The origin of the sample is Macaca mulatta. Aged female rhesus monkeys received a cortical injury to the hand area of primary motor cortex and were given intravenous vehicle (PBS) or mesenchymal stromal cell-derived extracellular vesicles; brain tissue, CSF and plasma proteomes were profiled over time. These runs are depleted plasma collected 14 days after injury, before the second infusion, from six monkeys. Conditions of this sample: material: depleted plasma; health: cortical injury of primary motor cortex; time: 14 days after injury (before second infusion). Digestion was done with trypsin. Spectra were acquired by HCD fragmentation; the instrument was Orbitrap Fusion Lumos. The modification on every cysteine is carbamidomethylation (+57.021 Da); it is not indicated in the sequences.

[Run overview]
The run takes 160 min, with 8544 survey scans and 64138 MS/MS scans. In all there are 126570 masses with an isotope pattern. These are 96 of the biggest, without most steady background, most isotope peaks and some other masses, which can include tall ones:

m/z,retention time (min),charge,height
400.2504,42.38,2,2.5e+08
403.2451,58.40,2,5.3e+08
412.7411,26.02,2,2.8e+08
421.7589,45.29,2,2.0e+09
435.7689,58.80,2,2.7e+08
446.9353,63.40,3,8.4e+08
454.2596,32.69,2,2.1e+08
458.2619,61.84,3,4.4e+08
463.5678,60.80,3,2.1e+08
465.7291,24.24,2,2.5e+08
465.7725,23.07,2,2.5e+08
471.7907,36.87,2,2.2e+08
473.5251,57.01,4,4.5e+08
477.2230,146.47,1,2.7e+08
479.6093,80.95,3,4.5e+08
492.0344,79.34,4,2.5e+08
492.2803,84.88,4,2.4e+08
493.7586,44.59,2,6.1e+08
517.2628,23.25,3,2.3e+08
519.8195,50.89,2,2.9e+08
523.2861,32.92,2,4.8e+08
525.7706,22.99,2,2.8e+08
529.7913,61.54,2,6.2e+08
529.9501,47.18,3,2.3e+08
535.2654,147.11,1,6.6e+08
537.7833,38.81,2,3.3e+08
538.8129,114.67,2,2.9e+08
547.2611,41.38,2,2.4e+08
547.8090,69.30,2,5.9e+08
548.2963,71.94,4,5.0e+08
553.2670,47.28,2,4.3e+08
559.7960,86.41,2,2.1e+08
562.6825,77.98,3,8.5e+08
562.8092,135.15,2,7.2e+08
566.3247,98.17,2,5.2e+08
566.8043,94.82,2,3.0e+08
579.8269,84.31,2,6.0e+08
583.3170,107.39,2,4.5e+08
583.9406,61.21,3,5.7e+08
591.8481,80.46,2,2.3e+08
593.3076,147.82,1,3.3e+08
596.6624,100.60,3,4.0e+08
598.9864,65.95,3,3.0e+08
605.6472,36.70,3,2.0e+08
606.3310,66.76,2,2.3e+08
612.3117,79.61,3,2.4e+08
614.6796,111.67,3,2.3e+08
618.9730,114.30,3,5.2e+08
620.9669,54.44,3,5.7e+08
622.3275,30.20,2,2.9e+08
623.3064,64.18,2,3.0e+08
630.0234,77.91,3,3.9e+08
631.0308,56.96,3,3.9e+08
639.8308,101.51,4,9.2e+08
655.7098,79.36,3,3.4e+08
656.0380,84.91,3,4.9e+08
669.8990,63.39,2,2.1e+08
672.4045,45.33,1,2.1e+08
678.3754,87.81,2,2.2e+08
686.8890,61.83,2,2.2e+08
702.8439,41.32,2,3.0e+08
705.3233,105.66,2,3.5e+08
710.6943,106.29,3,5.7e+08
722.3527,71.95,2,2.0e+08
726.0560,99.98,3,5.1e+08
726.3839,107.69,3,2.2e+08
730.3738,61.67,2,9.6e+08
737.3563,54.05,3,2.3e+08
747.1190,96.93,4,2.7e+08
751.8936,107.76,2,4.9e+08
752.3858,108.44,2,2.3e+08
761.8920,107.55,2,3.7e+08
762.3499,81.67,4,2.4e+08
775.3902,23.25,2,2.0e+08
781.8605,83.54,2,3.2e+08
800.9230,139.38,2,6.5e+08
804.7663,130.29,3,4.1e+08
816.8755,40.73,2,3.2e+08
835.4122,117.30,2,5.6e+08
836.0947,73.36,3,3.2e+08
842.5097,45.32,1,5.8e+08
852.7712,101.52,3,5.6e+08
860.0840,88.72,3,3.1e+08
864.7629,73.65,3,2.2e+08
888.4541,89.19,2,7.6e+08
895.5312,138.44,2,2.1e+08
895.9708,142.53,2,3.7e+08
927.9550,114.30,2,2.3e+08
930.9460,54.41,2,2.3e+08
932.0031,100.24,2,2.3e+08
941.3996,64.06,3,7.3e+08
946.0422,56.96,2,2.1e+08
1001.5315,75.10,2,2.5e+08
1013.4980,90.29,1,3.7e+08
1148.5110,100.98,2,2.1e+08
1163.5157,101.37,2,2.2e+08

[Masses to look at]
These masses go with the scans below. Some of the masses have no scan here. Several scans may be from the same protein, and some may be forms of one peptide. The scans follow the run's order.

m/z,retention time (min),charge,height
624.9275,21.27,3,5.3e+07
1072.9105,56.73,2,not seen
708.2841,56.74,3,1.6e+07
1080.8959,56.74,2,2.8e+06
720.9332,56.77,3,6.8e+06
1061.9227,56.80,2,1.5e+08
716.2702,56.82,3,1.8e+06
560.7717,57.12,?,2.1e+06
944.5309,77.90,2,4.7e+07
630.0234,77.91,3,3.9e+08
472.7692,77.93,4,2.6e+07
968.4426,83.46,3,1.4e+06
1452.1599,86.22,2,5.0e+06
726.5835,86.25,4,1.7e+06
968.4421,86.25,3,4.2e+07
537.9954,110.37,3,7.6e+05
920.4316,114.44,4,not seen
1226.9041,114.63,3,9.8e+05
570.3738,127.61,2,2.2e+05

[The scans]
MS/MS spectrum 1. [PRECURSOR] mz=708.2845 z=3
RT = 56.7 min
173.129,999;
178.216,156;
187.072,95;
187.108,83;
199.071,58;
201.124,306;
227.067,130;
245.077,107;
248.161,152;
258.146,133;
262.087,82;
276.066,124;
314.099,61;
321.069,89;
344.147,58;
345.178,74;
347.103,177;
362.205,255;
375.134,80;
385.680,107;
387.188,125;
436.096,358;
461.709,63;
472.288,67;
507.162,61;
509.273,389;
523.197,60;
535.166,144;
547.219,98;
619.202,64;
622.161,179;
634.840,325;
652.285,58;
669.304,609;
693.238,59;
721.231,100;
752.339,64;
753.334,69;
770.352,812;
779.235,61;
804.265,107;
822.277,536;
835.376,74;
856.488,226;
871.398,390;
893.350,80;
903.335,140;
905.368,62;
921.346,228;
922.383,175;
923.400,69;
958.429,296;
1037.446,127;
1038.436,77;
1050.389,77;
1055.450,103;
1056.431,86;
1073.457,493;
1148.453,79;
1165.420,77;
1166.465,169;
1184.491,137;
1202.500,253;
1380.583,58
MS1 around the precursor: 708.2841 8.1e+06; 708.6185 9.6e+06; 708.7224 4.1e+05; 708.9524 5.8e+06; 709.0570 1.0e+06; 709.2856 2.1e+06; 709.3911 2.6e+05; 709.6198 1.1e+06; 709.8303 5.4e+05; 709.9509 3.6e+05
Sequences that fit: {"SLGECCDVEDSTTCFNTK": "99%"}
Peak labels:
173.129,999 a2+;
178.216,156 ?;
187.072,95 int. GE;
187.108,83 ?;
199.071,58 ?;
201.124,306 b2+;
227.067,130 int. ED-H2O;
245.077,107 int. ED;
248.161,152 y2+;
258.146,133 b3+;
262.087,82 int. TC;
276.066,124 int. CD;
314.099,61 ?;
321.069,89 int. CC;
344.147,58 int. DVE;
345.178,74 y3-NH3+;
347.103,177 int. GEC;
362.205,255 y3+;
375.134,80 int. CDV;
385.680,107 y6++;
387.188,125 b4+;
436.096,358 int. CCD;
461.709,63 ?;
472.288,67 ?;
507.162,61 ?;
509.273,389 y4+;
523.197,60 int. TCFN;
535.166,144 int. CCDV;
547.219,98 b5+;
619.202,64 ?;
622.161,179 ?;
634.840,325 ?;
652.285,58 ?;
669.304,609 y5+;
693.238,59 ?;
721.231,100 ?;
752.339,64 y6-H2O+;
753.334,69 ?;
770.352,812 y6+;
779.235,61 ?;
804.265,107 b7-H2O+;
822.277,536 b7+;
835.376,74 ?;
856.488,226 ?;
871.398,390 y7+;
893.350,80 a8+;
903.335,140 b8-H2O+;
905.368,62 ?;
921.346,228 b8+;
922.383,175 ?;
923.400,69 ?;
958.429,296 y8+;
1037.446,127 ?;
1038.436,77 ?;
1050.389,77 b9+;
1055.450,103 y9-H2O+;
1056.431,86 y9-NH3+;
1073.457,493 y9+;
1148.453,79 ?;
1165.420,77 b10+;
1166.465,169 ?;
1184.491,137 y10-H2O+;
1202.500,253 y10+;
1380.583,58 ?

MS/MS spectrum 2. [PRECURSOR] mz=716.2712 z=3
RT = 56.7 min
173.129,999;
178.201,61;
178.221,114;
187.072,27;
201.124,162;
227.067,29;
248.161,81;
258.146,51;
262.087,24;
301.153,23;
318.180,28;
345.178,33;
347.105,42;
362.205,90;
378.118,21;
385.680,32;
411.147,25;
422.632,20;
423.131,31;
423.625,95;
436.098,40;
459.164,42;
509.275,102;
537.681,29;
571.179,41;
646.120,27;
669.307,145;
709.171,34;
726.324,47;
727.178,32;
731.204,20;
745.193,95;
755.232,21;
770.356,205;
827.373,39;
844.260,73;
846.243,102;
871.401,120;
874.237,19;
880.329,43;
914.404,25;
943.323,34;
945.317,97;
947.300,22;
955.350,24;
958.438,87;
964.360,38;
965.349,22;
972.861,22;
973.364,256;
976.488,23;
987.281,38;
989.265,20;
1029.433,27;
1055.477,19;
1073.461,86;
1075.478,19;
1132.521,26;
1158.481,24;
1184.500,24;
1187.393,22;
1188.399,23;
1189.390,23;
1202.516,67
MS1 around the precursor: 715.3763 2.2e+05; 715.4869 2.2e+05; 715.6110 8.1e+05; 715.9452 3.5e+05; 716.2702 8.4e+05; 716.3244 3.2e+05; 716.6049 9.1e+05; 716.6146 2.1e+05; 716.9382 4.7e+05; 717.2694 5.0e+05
Relative to scan 1, this peptide measures about 23.96 Da heavier. Recurring here: scan 1's y4+, y5+, y6+, y6++, y7+, y8+, y9+ and y10+. Shifted by that mass: that scan's b4+ to 411.15, b5+ to 571.18, b7+ to 846.24, b8+ to 945.32, b10+ to 1189.39.
Sequences that fit: {"SLGECCDVEDSTTCFNTK plus an aluminium ion in place of three protons (+23.958 Da), site not determined": "90%"}
Peak labels:
173.129,999 a2+;
178.201,61 ?;
178.221,114 ?;
187.072,27 ?;
201.124,162 b2+;
227.067,29 ?;
248.161,81 y2+;
258.146,51 b3+;
262.087,24 int. TC;
301.153,23 ?;
318.180,28 ?;
345.178,33 y3-NH3+;
347.105,42 ?;
362.205,90 y3+;
378.118,21 ?;
385.680,32 y6++;
411.147,25 b4+;
422.632,20 ?;
423.131,31 ?;
423.625,95 ?;
436.098,40 int. CCD;
459.164,42 ?;
509.275,102 y4+;
537.681,29 ?;
571.179,41 b5+;
646.120,27 ?;
669.307,145 y5+;
709.171,34 ?;
726.324,47 ?;
727.178,32 ?;
731.204,20 b6+;
745.193,95 ?;
755.232,21 ?;
770.356,205 y6+;
827.373,39 ?;
844.260,73 ?;
846.243,102 b7+;
871.401,120 y7+;
874.237,19 ?;
880.329,43 ?;
914.404,25 ?;
943.323,34 ?;
945.317,97 b8+;
947.300,22 ?;
955.350,24 ?;
958.438,87 y8+;
964.360,38 ?;
965.349,22 y16-NH3++;
972.861,22 ?;
973.364,256 ?;
976.488,23 ?;
987.281,38 ?;
989.265,20 ?;
1029.433,27 ?;
1055.477,19 ?;
1073.461,86 y9+;
1075.478,19 ?;
1132.521,26 ?;
1158.481,24 ?;
1184.500,24 y10-H2O+;
1187.393,22 ?;
1188.399,23 ?;
1189.390,23 b10+;
1202.516,67 y10+

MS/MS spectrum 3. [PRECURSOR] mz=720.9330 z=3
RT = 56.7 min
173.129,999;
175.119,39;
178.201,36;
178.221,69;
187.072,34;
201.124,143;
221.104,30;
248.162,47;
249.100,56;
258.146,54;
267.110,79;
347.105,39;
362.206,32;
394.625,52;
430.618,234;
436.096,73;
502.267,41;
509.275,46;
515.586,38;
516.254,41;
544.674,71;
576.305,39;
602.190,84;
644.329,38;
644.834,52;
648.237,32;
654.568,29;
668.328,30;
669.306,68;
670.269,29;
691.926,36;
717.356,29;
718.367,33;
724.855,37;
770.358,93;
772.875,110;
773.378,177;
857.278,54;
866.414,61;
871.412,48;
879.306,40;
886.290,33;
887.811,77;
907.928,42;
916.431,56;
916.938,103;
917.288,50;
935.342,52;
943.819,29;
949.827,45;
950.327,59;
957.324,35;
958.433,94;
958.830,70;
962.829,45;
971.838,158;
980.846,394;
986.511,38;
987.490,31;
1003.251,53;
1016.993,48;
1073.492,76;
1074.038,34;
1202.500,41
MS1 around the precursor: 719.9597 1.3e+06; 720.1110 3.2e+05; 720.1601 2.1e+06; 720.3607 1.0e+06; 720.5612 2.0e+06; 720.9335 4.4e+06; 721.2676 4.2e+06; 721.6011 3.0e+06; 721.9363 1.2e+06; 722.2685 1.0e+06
Compared with scan 1, the neutral mass is about 37.95 Da heavier. The peaks in common include scan 1's y2+, y3+, y4+, y5+, y6+, y7+, y8+ and y10+.
Sequences that fit: {"SLGECCDVEDSTTCFNTK, carrying a calcium ion in place of two protons (+37.947 Da) at an undetermined site": "90%"}
Peak labels:
173.129,999 a2+;
175.119,39 ?;
178.201,36 ?;
178.221,69 ?;
187.072,34 int. GE;
201.124,143 b2+;
221.104,30 ?;
248.162,47 y2+;
249.100,56 ?;
258.146,54 b3+;
267.110,79 ?;
347.105,39 int. GEC;
362.206,32 y3+;
394.625,52 ?;
430.618,234 ?;
436.096,73 ?;
502.267,41 ?;
509.275,46 y4+;
515.586,38 ?;
516.254,41 ?;
544.674,71 ?;
576.305,39 ?;
602.190,84 ?;
644.329,38 ?;
644.834,52 ?;
648.237,32 ?;
654.568,29 ?;
668.328,30 ?;
669.306,68 y5+;
670.269,29 ?;
691.926,36 y17+++;
717.356,29 ?;
718.367,33 ?;
724.855,37 ?;
770.358,93 y6+;
772.875,110 ?;
773.378,177 ?;
857.278,54 ?;
866.414,61 ?;
871.412,48 y7+;
879.306,40 y14-NH3++;
886.290,33 ?;
887.811,77 y14++;
907.928,42 ?;
916.431,56 ?;
916.938,103 ?;
917.288,50 ?;
935.342,52 ?;
943.819,29 y15-NH3++;
949.827,45 ?;
950.327,59 ?;
957.324,35 ?;
958.433,94 y8+;
958.830,70 ?;
962.829,45 ?;
971.838,158 y16-H2O++;
980.846,394 y16++;
986.511,38 ?;
987.490,31 ?;
1003.251,53 ?;
1016.993,48 ?;
1073.492,76 ?;
1074.038,34 ?;
1202.500,41 y10+

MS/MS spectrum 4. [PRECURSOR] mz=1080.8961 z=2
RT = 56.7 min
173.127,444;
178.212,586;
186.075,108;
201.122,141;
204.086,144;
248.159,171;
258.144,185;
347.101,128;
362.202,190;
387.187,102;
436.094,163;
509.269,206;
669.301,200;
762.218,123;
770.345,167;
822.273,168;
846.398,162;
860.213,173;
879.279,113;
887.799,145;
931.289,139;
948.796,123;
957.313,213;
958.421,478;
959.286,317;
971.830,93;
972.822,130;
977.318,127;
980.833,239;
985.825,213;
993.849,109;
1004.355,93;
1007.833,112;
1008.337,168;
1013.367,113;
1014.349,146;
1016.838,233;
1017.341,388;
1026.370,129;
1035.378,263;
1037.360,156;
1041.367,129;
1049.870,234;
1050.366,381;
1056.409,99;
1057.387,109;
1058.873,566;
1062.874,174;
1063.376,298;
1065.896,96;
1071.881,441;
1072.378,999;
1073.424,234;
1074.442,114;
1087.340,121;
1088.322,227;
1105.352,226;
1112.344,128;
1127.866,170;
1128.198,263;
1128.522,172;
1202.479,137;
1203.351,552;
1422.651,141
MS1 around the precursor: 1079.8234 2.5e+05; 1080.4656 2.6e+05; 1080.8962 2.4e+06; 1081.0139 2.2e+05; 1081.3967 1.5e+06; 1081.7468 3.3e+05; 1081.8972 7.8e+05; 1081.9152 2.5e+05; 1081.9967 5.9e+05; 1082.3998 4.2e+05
The same neutral mass as scan 3, at another charge and at about the same time. The peaks in common include scan 3's y3+, y4+, y5+, y6+, y8+, y10+, y14++ and y16++.
Sequences that fit: {"SLGECCDVEDSTTCFNTK, carrying a calcium ion in place of two protons (+37.947 Da) at an undetermined site": "90%"}
Peak labels:
173.127,444 a2+;
178.212,586 ?;
186.075,108 ?;
201.122,141 b2+;
204.086,144 ?;
248.159,171 y2+;
258.144,185 b3+;
347.101,128 int. GEC;
362.202,190 y3+;
387.187,102 b4+;
436.094,163 ?;
509.269,206 y4+;
669.301,200 y5+;
762.218,123 ?;
770.345,167 y6+;
822.273,168 ?;
846.398,162 ?;
860.213,173 b7+;
879.279,113 y14-NH3++;
887.799,145 y14++;
931.289,139 a8+;
948.796,123 ?;
957.313,213 ?;
958.421,478 y8+;
959.286,317 b8+;
971.830,93 y16-H2O++;
972.822,130 ?;
977.318,127 ?;
980.833,239 y16++;
985.825,213 ?;
993.849,109 ?;
1004.355,93 ?;
1007.833,112 ?;
1008.337,168 ?;
1013.367,113 ?;
1014.349,146 ?;
1016.838,233 ?;
1017.341,388 ?;
1026.370,129 ?;
1035.378,263 ?;
1037.360,156 y17++;
1041.367,129 ?;
1049.870,234 ?;
1050.366,381 ?;
1056.409,99 ?;
1057.387,109 ?;
1058.873,566 ?;
1062.874,174 ?;
1063.376,298 ?;
1065.896,96 ?;
1071.881,441 parent-H2O++;
1072.378,999 parent-NH3++;
1073.424,234 ?;
1074.442,114 ?;
1087.340,121 ?;
1088.322,227 b9+;
1105.352,226 ?;
1112.344,128 ?;
1127.866,170 ?;
1128.198,263 ?;
1128.522,172 ?;
1202.479,137 y10+;
1203.351,552 b10+;
1422.651,141 ?

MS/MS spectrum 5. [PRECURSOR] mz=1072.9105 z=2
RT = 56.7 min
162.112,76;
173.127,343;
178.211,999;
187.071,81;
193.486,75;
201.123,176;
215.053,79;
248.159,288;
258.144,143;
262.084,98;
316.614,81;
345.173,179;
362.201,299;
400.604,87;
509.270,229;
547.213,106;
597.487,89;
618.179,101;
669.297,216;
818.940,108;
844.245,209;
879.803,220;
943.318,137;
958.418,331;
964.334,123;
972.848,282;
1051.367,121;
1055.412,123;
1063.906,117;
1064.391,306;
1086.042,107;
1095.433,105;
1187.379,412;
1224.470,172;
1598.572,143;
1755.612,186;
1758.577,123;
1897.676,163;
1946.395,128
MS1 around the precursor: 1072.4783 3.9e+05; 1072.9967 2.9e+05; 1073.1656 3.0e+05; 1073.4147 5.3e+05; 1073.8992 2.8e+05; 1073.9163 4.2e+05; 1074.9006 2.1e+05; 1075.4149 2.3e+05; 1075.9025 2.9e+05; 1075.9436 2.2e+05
Relative to scan 1, this peptide measures about 21.97 Da heavier. Shared peaks include that scan's b2+, b3+, b5+, y2+, y3+, y4+, y5+ and y8+. Shifted by that mass: that scan's b7+ to 844.25, b8+ to 943.32, b10+ to 1187.38.
Sequences that fit: {"SLGECCDVEDSTTCFNTK + a sodium ion in place of a proton (+21.982 Da) (site open)": "90%"}
Peak labels:
162.112,76 ?;
173.127,343 a2+;
178.211,999 ?;
187.071,81 int. GE;
193.486,75 ?;
201.123,176 b2+;
215.053,79 ?;
248.159,288 y2+;
258.144,143 b3+;
262.084,98 int. TC;
316.614,81 ?;
345.173,179 y3-NH3+;
362.201,299 y3+;
400.604,87 ?;
509.270,229 y4+;
547.213,106 b5+;
597.487,89 ?;
618.179,101 ?;
669.297,216 y5+;
818.940,108 ?;
844.245,209 b7+;
879.803,220 y14++;
943.318,137 b8+;
958.418,331 y8+;
964.334,123 y16-NH3++;
972.848,282 y16++;
1051.367,121 ?;
1055.412,123 ?;
1063.906,117 parent-H2O++;
1064.391,306 parent-NH3++;
1086.042,107 ?;
1095.433,105 ?;
1187.379,412 b10+;
1224.470,172 ?;
1598.572,143 y13+;
1755.612,186 ?;
1758.577,123 ?;
1897.676,163 b16+;
1946.395,128 ?

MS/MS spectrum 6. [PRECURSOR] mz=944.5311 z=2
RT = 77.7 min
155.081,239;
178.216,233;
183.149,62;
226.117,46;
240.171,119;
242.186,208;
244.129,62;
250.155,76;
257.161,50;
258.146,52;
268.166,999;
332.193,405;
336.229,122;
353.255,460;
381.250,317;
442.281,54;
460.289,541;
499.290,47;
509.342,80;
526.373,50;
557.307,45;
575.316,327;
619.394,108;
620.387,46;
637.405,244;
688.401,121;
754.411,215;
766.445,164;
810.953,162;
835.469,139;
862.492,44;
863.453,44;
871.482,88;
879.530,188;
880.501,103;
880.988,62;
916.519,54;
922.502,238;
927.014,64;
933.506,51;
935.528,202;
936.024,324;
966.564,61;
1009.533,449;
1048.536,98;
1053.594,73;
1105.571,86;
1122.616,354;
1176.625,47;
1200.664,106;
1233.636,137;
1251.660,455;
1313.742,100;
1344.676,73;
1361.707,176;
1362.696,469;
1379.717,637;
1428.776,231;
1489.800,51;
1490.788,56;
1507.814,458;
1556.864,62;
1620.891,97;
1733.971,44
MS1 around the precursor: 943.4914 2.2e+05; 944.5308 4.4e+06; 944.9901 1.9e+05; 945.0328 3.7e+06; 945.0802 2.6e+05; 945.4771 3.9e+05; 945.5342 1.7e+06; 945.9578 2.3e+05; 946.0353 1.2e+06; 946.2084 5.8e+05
Sequences that fit: {"GPLLKQELSSFIDKGQK": "99%"}
Peak labels:
155.081,239 b2+;
178.216,233 ?;
183.149,62 ?;
226.117,46 ?;
240.171,119 a3+;
242.186,208 int. LK;
244.129,62 int. DK;
250.155,76 b3-H2O+;
257.161,50 y2-H2O+;
258.146,52 y2-NH3+;
268.166,999 b3+;
332.193,405 y3+;
336.229,122 ?;
353.255,460 a4+;
381.250,317 b4+;
442.281,54 y4-H2O+;
460.289,541 y4+;
499.290,47 int. LKQE;
509.342,80 b5+;
526.373,50 ?;
557.307,45 y5-H2O+;
575.316,327 y5+;
619.394,108 b6-H2O+;
620.387,46 ?;
637.405,244 b6+;
688.401,121 y6+;
754.411,215 y13++;
766.445,164 b7+;
810.953,162 y14++;
835.469,139 y7+;
862.492,44 ?;
863.453,44 ?;
871.482,88 b16++;
879.530,188 b8+;
880.501,103 ?;
880.988,62 ?;
916.519,54 ?;
922.502,238 y8+;
927.014,64 ?;
933.506,51 ?;
935.528,202 parent-H2O++;
936.024,324 parent-NH3++;
966.564,61 b9+;
1009.533,449 y9+;
1048.536,98 ?;
1053.594,73 b10+;
1105.571,86 ?;
1122.616,354 y10+;
1176.625,47 ?;
1200.664,106 b11+;
1233.636,137 ?;
1251.660,455 y11+;
1313.742,100 b12+;
1344.676,73 ?;
1361.707,176 y12-H2O+;
1362.696,469 y12-NH3+;
1379.717,637 y12+;
1428.776,231 b13+;
1489.800,51 y13-H2O+;
1490.788,56 y13-NH3+;
1507.814,458 y13+;
1556.864,62 b14+;
1620.891,97 y14+;
1733.971,44 y15+

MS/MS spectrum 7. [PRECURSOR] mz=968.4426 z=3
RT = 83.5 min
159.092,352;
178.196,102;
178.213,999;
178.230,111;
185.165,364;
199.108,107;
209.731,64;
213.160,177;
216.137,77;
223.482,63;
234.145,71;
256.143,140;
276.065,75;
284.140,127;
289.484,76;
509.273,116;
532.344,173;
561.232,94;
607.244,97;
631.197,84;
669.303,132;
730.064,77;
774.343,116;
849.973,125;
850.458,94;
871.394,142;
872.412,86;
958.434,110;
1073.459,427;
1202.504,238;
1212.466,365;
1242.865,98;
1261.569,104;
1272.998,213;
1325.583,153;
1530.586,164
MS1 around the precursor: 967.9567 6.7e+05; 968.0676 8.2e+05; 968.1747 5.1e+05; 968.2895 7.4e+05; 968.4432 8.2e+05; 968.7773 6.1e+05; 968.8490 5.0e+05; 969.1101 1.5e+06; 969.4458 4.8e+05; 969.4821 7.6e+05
Against scan 1, the neutral mass is about 780.47 Da heavier. The peaks in common include scan 1's y4+, y5+, y7+, y8+, y9+ and y10+.
Sequences that fit: {"VLEPTLKSLGECCDVEDSTTCFNTK": "90%"}
Peak labels:
159.092,352 ?;
178.196,102 ?;
178.213,999 ?;
178.230,111 ?;
185.165,364 a2+;
199.108,107 ?;
209.731,64 ?;
213.160,177 b2+;
216.137,77 ?;
223.482,63 ?;
234.145,71 ?;
256.143,140 ?;
276.065,75 ?;
284.140,127 ?;
289.484,76 ?;
509.273,116 y4+;
532.344,173 ?;
561.232,94 ?;
607.244,97 ?;
631.197,84 ?;
669.303,132 y5+;
730.064,77 ?;
774.343,116 ?;
849.973,125 ?;
850.458,94 ?;
871.394,142 y7+;
872.412,86 ?;
958.434,110 y8+;
1073.459,427 y9+;
1202.504,238 y10+;
1212.466,365 ?;
1242.865,98 ?;
1261.569,104 ?;
1272.998,213 ?;
1325.583,153 ?;
1530.586,164 ?

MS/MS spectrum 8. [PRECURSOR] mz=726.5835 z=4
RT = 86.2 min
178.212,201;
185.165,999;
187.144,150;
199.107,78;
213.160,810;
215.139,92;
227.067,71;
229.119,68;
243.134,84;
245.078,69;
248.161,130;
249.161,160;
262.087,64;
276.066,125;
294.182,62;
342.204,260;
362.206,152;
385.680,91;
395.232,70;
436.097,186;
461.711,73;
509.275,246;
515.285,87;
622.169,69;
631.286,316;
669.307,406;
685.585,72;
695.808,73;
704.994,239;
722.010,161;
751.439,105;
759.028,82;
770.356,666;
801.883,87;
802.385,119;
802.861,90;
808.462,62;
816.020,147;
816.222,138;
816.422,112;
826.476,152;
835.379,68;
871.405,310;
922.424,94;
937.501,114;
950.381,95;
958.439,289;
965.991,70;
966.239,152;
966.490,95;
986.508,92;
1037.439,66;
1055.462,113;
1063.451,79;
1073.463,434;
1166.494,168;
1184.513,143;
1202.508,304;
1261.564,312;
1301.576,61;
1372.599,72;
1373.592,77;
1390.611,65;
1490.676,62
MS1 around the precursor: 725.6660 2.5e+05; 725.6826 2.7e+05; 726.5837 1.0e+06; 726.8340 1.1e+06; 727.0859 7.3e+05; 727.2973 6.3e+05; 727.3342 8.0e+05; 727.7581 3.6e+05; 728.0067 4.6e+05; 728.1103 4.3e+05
The same neutral mass as scan 7, in a different charge state, but 3 min later. Recurring here: that scan's b2+, y4+, y5+, y7+, y8+, y9+ and y10+.
Sequences that fit: {"VLEPTLKSLGECCDVEDSTTCFNTK": "99%"}
Peak labels:
178.212,201 ?;
185.165,999 a2+;
187.144,150 int. TL-CO;
199.107,78 int. PT;
213.160,810 b2+;
215.139,92 int. TL;
227.067,71 int. ED-H2O;
229.119,68 int. VE;
243.134,84 int. LE;
245.078,69 int. ED;
248.161,130 y2+;
249.161,160 ?;
262.087,64 int. TC;
276.066,125 int. CD;
294.182,62 ?;
342.204,260 b3+;
362.206,152 y3+;
385.680,91 y6++;
395.232,70 ?;
436.097,186 int. CCD;
461.711,73 ?;
509.275,246 y4+;
515.285,87 ?;
622.169,69 ?;
631.286,316 ?;
669.307,406 y5+;
685.585,72 ?;
695.808,73 ?;
704.994,239 ?;
722.010,161 ?;
751.439,105 ?;
759.028,82 ?;
770.356,666 y6+;
801.883,87 b14++;
802.385,119 b14++ iso1;
802.861,90 ?;
808.462,62 ?;
816.020,147 ?;
816.222,138 ?;
816.422,112 ?;
826.476,152 ?;
835.379,68 ?;
871.405,310 y7+;
922.424,94 ?;
937.501,114 ?;
950.381,95 ?;
958.439,289 y8+;
965.991,70 ?;
966.239,152 ?;
966.490,95 ?;
986.508,92 ?;
1037.439,66 ?;
1055.462,113 y9-H2O+;
1063.451,79 ?;
1073.463,434 y9+;
1166.494,168 ?;
1184.513,143 ?;
1202.508,304 y10+;
1261.564,312 ?;
1301.576,61 y11+;
1372.599,72 ?;
1373.592,77 ?;
1390.611,65 ?;
1490.676,62 ?

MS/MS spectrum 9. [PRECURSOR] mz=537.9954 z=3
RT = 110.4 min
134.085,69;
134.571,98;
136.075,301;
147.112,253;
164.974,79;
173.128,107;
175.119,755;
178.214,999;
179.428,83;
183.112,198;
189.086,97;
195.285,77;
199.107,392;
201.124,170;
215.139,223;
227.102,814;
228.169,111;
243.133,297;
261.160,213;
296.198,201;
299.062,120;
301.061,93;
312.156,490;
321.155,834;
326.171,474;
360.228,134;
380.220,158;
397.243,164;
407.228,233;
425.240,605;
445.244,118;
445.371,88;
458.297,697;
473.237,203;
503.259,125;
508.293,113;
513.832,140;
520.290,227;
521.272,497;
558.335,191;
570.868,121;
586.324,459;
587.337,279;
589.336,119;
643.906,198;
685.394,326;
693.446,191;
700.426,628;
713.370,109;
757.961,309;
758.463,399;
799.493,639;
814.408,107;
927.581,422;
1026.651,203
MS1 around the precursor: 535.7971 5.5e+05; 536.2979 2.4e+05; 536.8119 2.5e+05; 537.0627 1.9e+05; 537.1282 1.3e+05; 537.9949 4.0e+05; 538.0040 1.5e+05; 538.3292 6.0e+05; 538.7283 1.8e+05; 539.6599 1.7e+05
Sequences that fit: {"PEVFLVKVLEPTLK": "99%"}
Peak labels:
134.085,69 ?;
134.571,98 ?;
136.075,301 ?;
147.112,253 y1+;
164.974,79 ?;
173.128,107 ?;
175.119,755 ?;
178.214,999 ?;
179.428,83 ?;
183.112,198 ?;
189.086,97 ?;
195.285,77 ?;
199.107,392 a2+;
201.124,170 ?;
215.139,223 int. TL;
227.102,814 b2+;
228.169,111 int. VK;
243.133,297 int. LE;
261.160,213 int. FL;
296.198,201 ?;
299.062,120 ?;
301.061,93 ?;
312.156,490 ?;
321.155,834 ?;
326.171,474 b3+;
360.228,134 int. VFL;
380.220,158 ?;
397.243,164 ?;
407.228,233 ?;
425.240,605 ?;
445.244,118 a4+;
445.371,88 ?;
458.297,697 y4+;
473.237,203 b4+;
503.259,125 ?;
508.293,113 ?;
513.832,140 y9++;
520.290,227 ?;
521.272,497 ?;
558.335,191 ?;
570.868,121 ?;
586.324,459 b5+;
587.337,279 y5+;
589.336,119 ?;
643.906,198 y11++;
685.394,326 b6+;
693.446,191 y12++;
700.426,628 y6+;
713.370,109 ?;
757.961,309 y13++;
758.463,399 y13++ iso1;
799.493,639 y7+;
814.408,107 ?;
927.581,422 y8+;
1026.651,203 y9+

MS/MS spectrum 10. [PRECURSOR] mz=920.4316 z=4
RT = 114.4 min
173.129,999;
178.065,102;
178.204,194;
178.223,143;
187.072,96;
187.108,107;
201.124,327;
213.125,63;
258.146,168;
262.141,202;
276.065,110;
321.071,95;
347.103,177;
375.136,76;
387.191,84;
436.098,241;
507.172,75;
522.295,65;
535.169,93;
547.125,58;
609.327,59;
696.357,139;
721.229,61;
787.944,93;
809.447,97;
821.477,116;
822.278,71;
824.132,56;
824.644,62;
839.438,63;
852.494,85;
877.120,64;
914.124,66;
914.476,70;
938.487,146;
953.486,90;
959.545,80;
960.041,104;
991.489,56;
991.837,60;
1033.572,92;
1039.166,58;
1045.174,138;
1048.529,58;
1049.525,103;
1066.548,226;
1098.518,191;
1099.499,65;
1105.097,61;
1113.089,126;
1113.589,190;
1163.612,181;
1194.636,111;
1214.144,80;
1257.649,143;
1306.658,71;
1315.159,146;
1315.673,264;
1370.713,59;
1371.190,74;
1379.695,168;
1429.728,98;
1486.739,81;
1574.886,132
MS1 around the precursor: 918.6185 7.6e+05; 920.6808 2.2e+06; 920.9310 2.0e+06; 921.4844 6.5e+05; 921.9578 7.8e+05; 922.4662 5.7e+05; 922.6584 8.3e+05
Compared with scan 1, the neutral mass is about 1555.87 Da heavier. Shared peaks include scan 1's b2+, b3+, b4+ and b7+. Shifted by that mass, divided by the ion's charge: that scan's y6++ to 1163.61 (y20++ here).
Sequences that fit: {"SLGECCDVEDSTTCFNTKGPLLKQELSSFIDK": "99%"}
Peak labels:
173.129,999 a2+;
178.065,102 ?;
178.204,194 ?;
178.223,143 ?;
187.072,96 int. GE;
187.108,107 ?;
201.124,327 b2+;
213.125,63 ?;
258.146,168 b3+;
262.141,202 y2+;
276.065,110 int. CD;
321.071,95 int. CC;
347.103,177 int. GEC;
375.136,76 int. CDV;
387.191,84 b4+;
436.098,241 int. CCD;
507.172,75 ?;
522.295,65 y4+;
535.169,93 int. CCDV;
547.125,58 ?;
609.327,59 y5+;
696.357,139 y6+;
721.229,61 ?;
787.944,93 y14++;
809.447,97 y7+;
821.477,116 ?;
822.278,71 b7+;
824.132,56 ?;
824.644,62 ?;
839.438,63 ?;
852.494,85 ?;
877.120,64 y23+++;
914.124,66 ?;
914.476,70 ?;
938.487,146 y8+;
953.486,90 ?;
959.545,80 y17++;
960.041,104 y17++ iso1;
991.489,56 y26+++;
991.837,60 ?;
1033.572,92 ?;
1039.166,58 ?;
1045.174,138 ?;
1048.529,58 y9-H2O+;
1049.525,103 y9-NH3+;
1066.548,226 y9+;
1098.518,191 ?;
1099.499,65 ?;
1105.097,61 ?;
1113.089,126 y19++;
1113.589,190 y19++ iso1;
1163.612,181 y20++;
1194.636,111 y10+;
1214.144,80 y21++;
1257.649,143 y22++;
1306.658,71 y23-NH3++;
1315.159,146 y23++;
1315.673,264 ?;
1370.713,59 ?;
1371.190,74 y24-NH3++;
1379.695,168 y24++;
1429.728,98 ?;
1486.739,81 y26++;
1574.886,132 y14+

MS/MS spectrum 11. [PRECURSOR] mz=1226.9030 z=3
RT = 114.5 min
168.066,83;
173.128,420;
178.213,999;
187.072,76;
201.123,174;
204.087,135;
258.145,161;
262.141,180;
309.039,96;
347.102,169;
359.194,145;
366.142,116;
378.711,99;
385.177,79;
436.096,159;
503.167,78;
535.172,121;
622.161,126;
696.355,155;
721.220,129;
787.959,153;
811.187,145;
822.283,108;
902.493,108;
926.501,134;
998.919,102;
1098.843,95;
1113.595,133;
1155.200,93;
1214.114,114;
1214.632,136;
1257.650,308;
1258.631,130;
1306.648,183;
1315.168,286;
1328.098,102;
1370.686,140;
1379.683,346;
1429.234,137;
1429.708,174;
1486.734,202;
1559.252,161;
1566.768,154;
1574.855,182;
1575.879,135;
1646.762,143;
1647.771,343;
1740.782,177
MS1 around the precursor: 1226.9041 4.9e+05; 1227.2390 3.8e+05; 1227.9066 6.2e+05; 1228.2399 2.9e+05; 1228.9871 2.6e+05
Same neutral mass as scan 10, at another charge and at about the same time. Recurring here: that scan's b7+, y2+, y6+, y14+, y22++, y23++, y24++ and y26++.
Sequences that fit: {"SLGECCDVEDSTTCFNTKGPLLKQELSSFIDK": "90%"}
Peak labels:
168.066,83 ?;
173.128,420 a2+;
178.213,999 ?;
187.072,76 int. GE;
201.123,174 b2+;
204.087,135 ?;
258.145,161 b3+;
262.141,180 y2+;
309.039,96 ?;
347.102,169 int. GEC;
359.194,145 ?;
366.142,116 ?;
378.711,99 ?;
385.177,79 ?;
436.096,159 int. CCD;
503.167,78 ?;
535.172,121 ?;
622.161,126 ?;
696.355,155 y6+;
721.220,129 ?;
787.959,153 ?;
811.187,145 ?;
822.283,108 b7+;
902.493,108 ?;
926.501,134 ?;
998.919,102 ?;
1098.843,95 ?;
1113.595,133 ?;
1155.200,93 ?;
1214.114,114 y21++;
1214.632,136 ?;
1257.650,308 y22++;
1258.631,130 ?;
1306.648,183 y23-NH3++;
1315.168,286 y23++;
1328.098,102 ?;
1370.686,140 y24-H2O++;
1379.683,346 y24++;
1429.234,137 y25++;
1429.708,174 ?;
1486.734,202 y26++;
1559.252,161 ?;
1566.768,154 y27++;
1574.855,182 y14+;
1575.879,135 ?;
1646.762,143 y28++;
1647.771,343 ?;
1740.782,177 ?

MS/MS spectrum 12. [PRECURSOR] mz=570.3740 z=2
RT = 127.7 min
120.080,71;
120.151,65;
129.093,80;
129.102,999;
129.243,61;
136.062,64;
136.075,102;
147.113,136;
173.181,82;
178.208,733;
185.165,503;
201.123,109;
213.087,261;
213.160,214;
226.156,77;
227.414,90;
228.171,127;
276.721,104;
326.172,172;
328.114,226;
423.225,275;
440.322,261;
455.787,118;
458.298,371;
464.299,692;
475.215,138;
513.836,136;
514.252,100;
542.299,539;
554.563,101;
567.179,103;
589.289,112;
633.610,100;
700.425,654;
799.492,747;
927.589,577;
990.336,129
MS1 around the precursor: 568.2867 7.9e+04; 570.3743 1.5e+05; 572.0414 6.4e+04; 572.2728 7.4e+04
Against scan 9, this peptide measures about 472.23 Da lighter. The peaks in common include scan 9's y1+, y4+, y6+, y7+, y8+ and y9++. Moved by the same mass: that scan's b6+ to 213.16 (b2+ here).
Sequences that fit: {"LVKVLEPTLK": "99%"}
Peak labels:
120.080,71 ?;
120.151,65 ?;
129.093,80 ?;
129.102,999 y1-H2O+;
129.243,61 ?;
136.062,64 ?;
136.075,102 ?;
147.113,136 y1+;
173.181,82 ?;
178.208,733 ?;
185.165,503 a2+;
201.123,109 ?;
213.087,261 ?;
213.160,214 b2+;
226.156,77 ?;
227.414,90 ?;
228.171,127 int. VK;
276.721,104 ?;
326.172,172 ?;
328.114,226 ?;
423.225,275 ?;
440.322,261 b4+;
455.787,118 y8-NH3++;
458.298,371 y4+;
464.299,692 y8++;
475.215,138 ?;
513.836,136 y9++;
514.252,100 ?;
542.299,539 ?;
554.563,101 ?;
567.179,103 ?;
589.289,112 ?;
633.610,100 ?;
700.425,654 y6+;
799.492,747 y7+;
927.589,577 y8+;
990.336,129 ?

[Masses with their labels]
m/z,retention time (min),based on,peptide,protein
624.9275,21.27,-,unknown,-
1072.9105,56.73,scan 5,SLGECCDVEDSTTCFNTK with a sodium ion in place of a proton (+21.982 Da) (unlocalised),Vitamin D-binding protein (G7MT44)
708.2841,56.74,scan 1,SLGECCDVEDSTTCFNTK,Vitamin D-binding protein (G7MT44)
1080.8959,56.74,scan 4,SLGECCDVEDSTTCFNTK with a calcium ion in place of two protons (+37.947 Da) (unlocalised),Vitamin D-binding protein (G7MT44)
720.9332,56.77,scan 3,SLGECCDVEDSTTCFNTK with a calcium ion in place of two protons (+37.947 Da); the site is not settled,Vitamin D-binding protein (G7MT44)
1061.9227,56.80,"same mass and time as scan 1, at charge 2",SLGECCDVEDSTTCFNTK,Vitamin D-binding protein (G7MT44)
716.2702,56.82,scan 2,SLGECCDVEDSTTCFNTK + an aluminium ion in place of three protons (+23.958 Da) (site open),Vitamin D-binding protein (G7MT44)
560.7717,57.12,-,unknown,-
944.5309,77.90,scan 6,GPLLKQELSSFIDKGQK,Vitamin D-binding protein (G7MT44)
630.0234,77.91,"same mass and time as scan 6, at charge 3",GPLLKQELSSFIDKGQK,Vitamin D-binding protein (G7MT44)
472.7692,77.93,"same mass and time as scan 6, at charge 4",GPLLKQELSSFIDKGQK,Vitamin D-binding protein (G7MT44)
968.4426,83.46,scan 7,VLEPTLKSLGECCDVEDSTTCFNTK,Vitamin D-binding protein (G7MT44)
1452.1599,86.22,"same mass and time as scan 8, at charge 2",VLEPTLKSLGECCDVEDSTTCFNTK,Vitamin D-binding protein (G7MT44)
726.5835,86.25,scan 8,VLEPTLKSLGECCDVEDSTTCFNTK,Vitamin D-binding protein (G7MT44)
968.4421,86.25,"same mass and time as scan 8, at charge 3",VLEPTLKSLGECCDVEDSTTCFNTK,Vitamin D-binding protein (G7MT44)
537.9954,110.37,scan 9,PEVFLVKVLEPTLK,Vitamin D-binding protein (G7MT44)
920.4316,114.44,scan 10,SLGECCDVEDSTTCFNTKGPLLKQELSSFIDK,Vitamin D-binding protein (G7MT44)
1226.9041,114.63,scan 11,SLGECCDVEDSTTCFNTKGPLLKQELSSFIDK,Vitamin D-binding protein (G7MT44)
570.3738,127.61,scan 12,LVKVLEPTLK,Vitamin D-binding protein (G7MT44)

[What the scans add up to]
- Scans 1, 2, 3, 4, 5, 6, 7, 8, 9, 10, 11 and 12: 6 peptides of Vitamin D-binding protein (GC, G7MT44). These scans cover residues 373-421 of its 490 residues.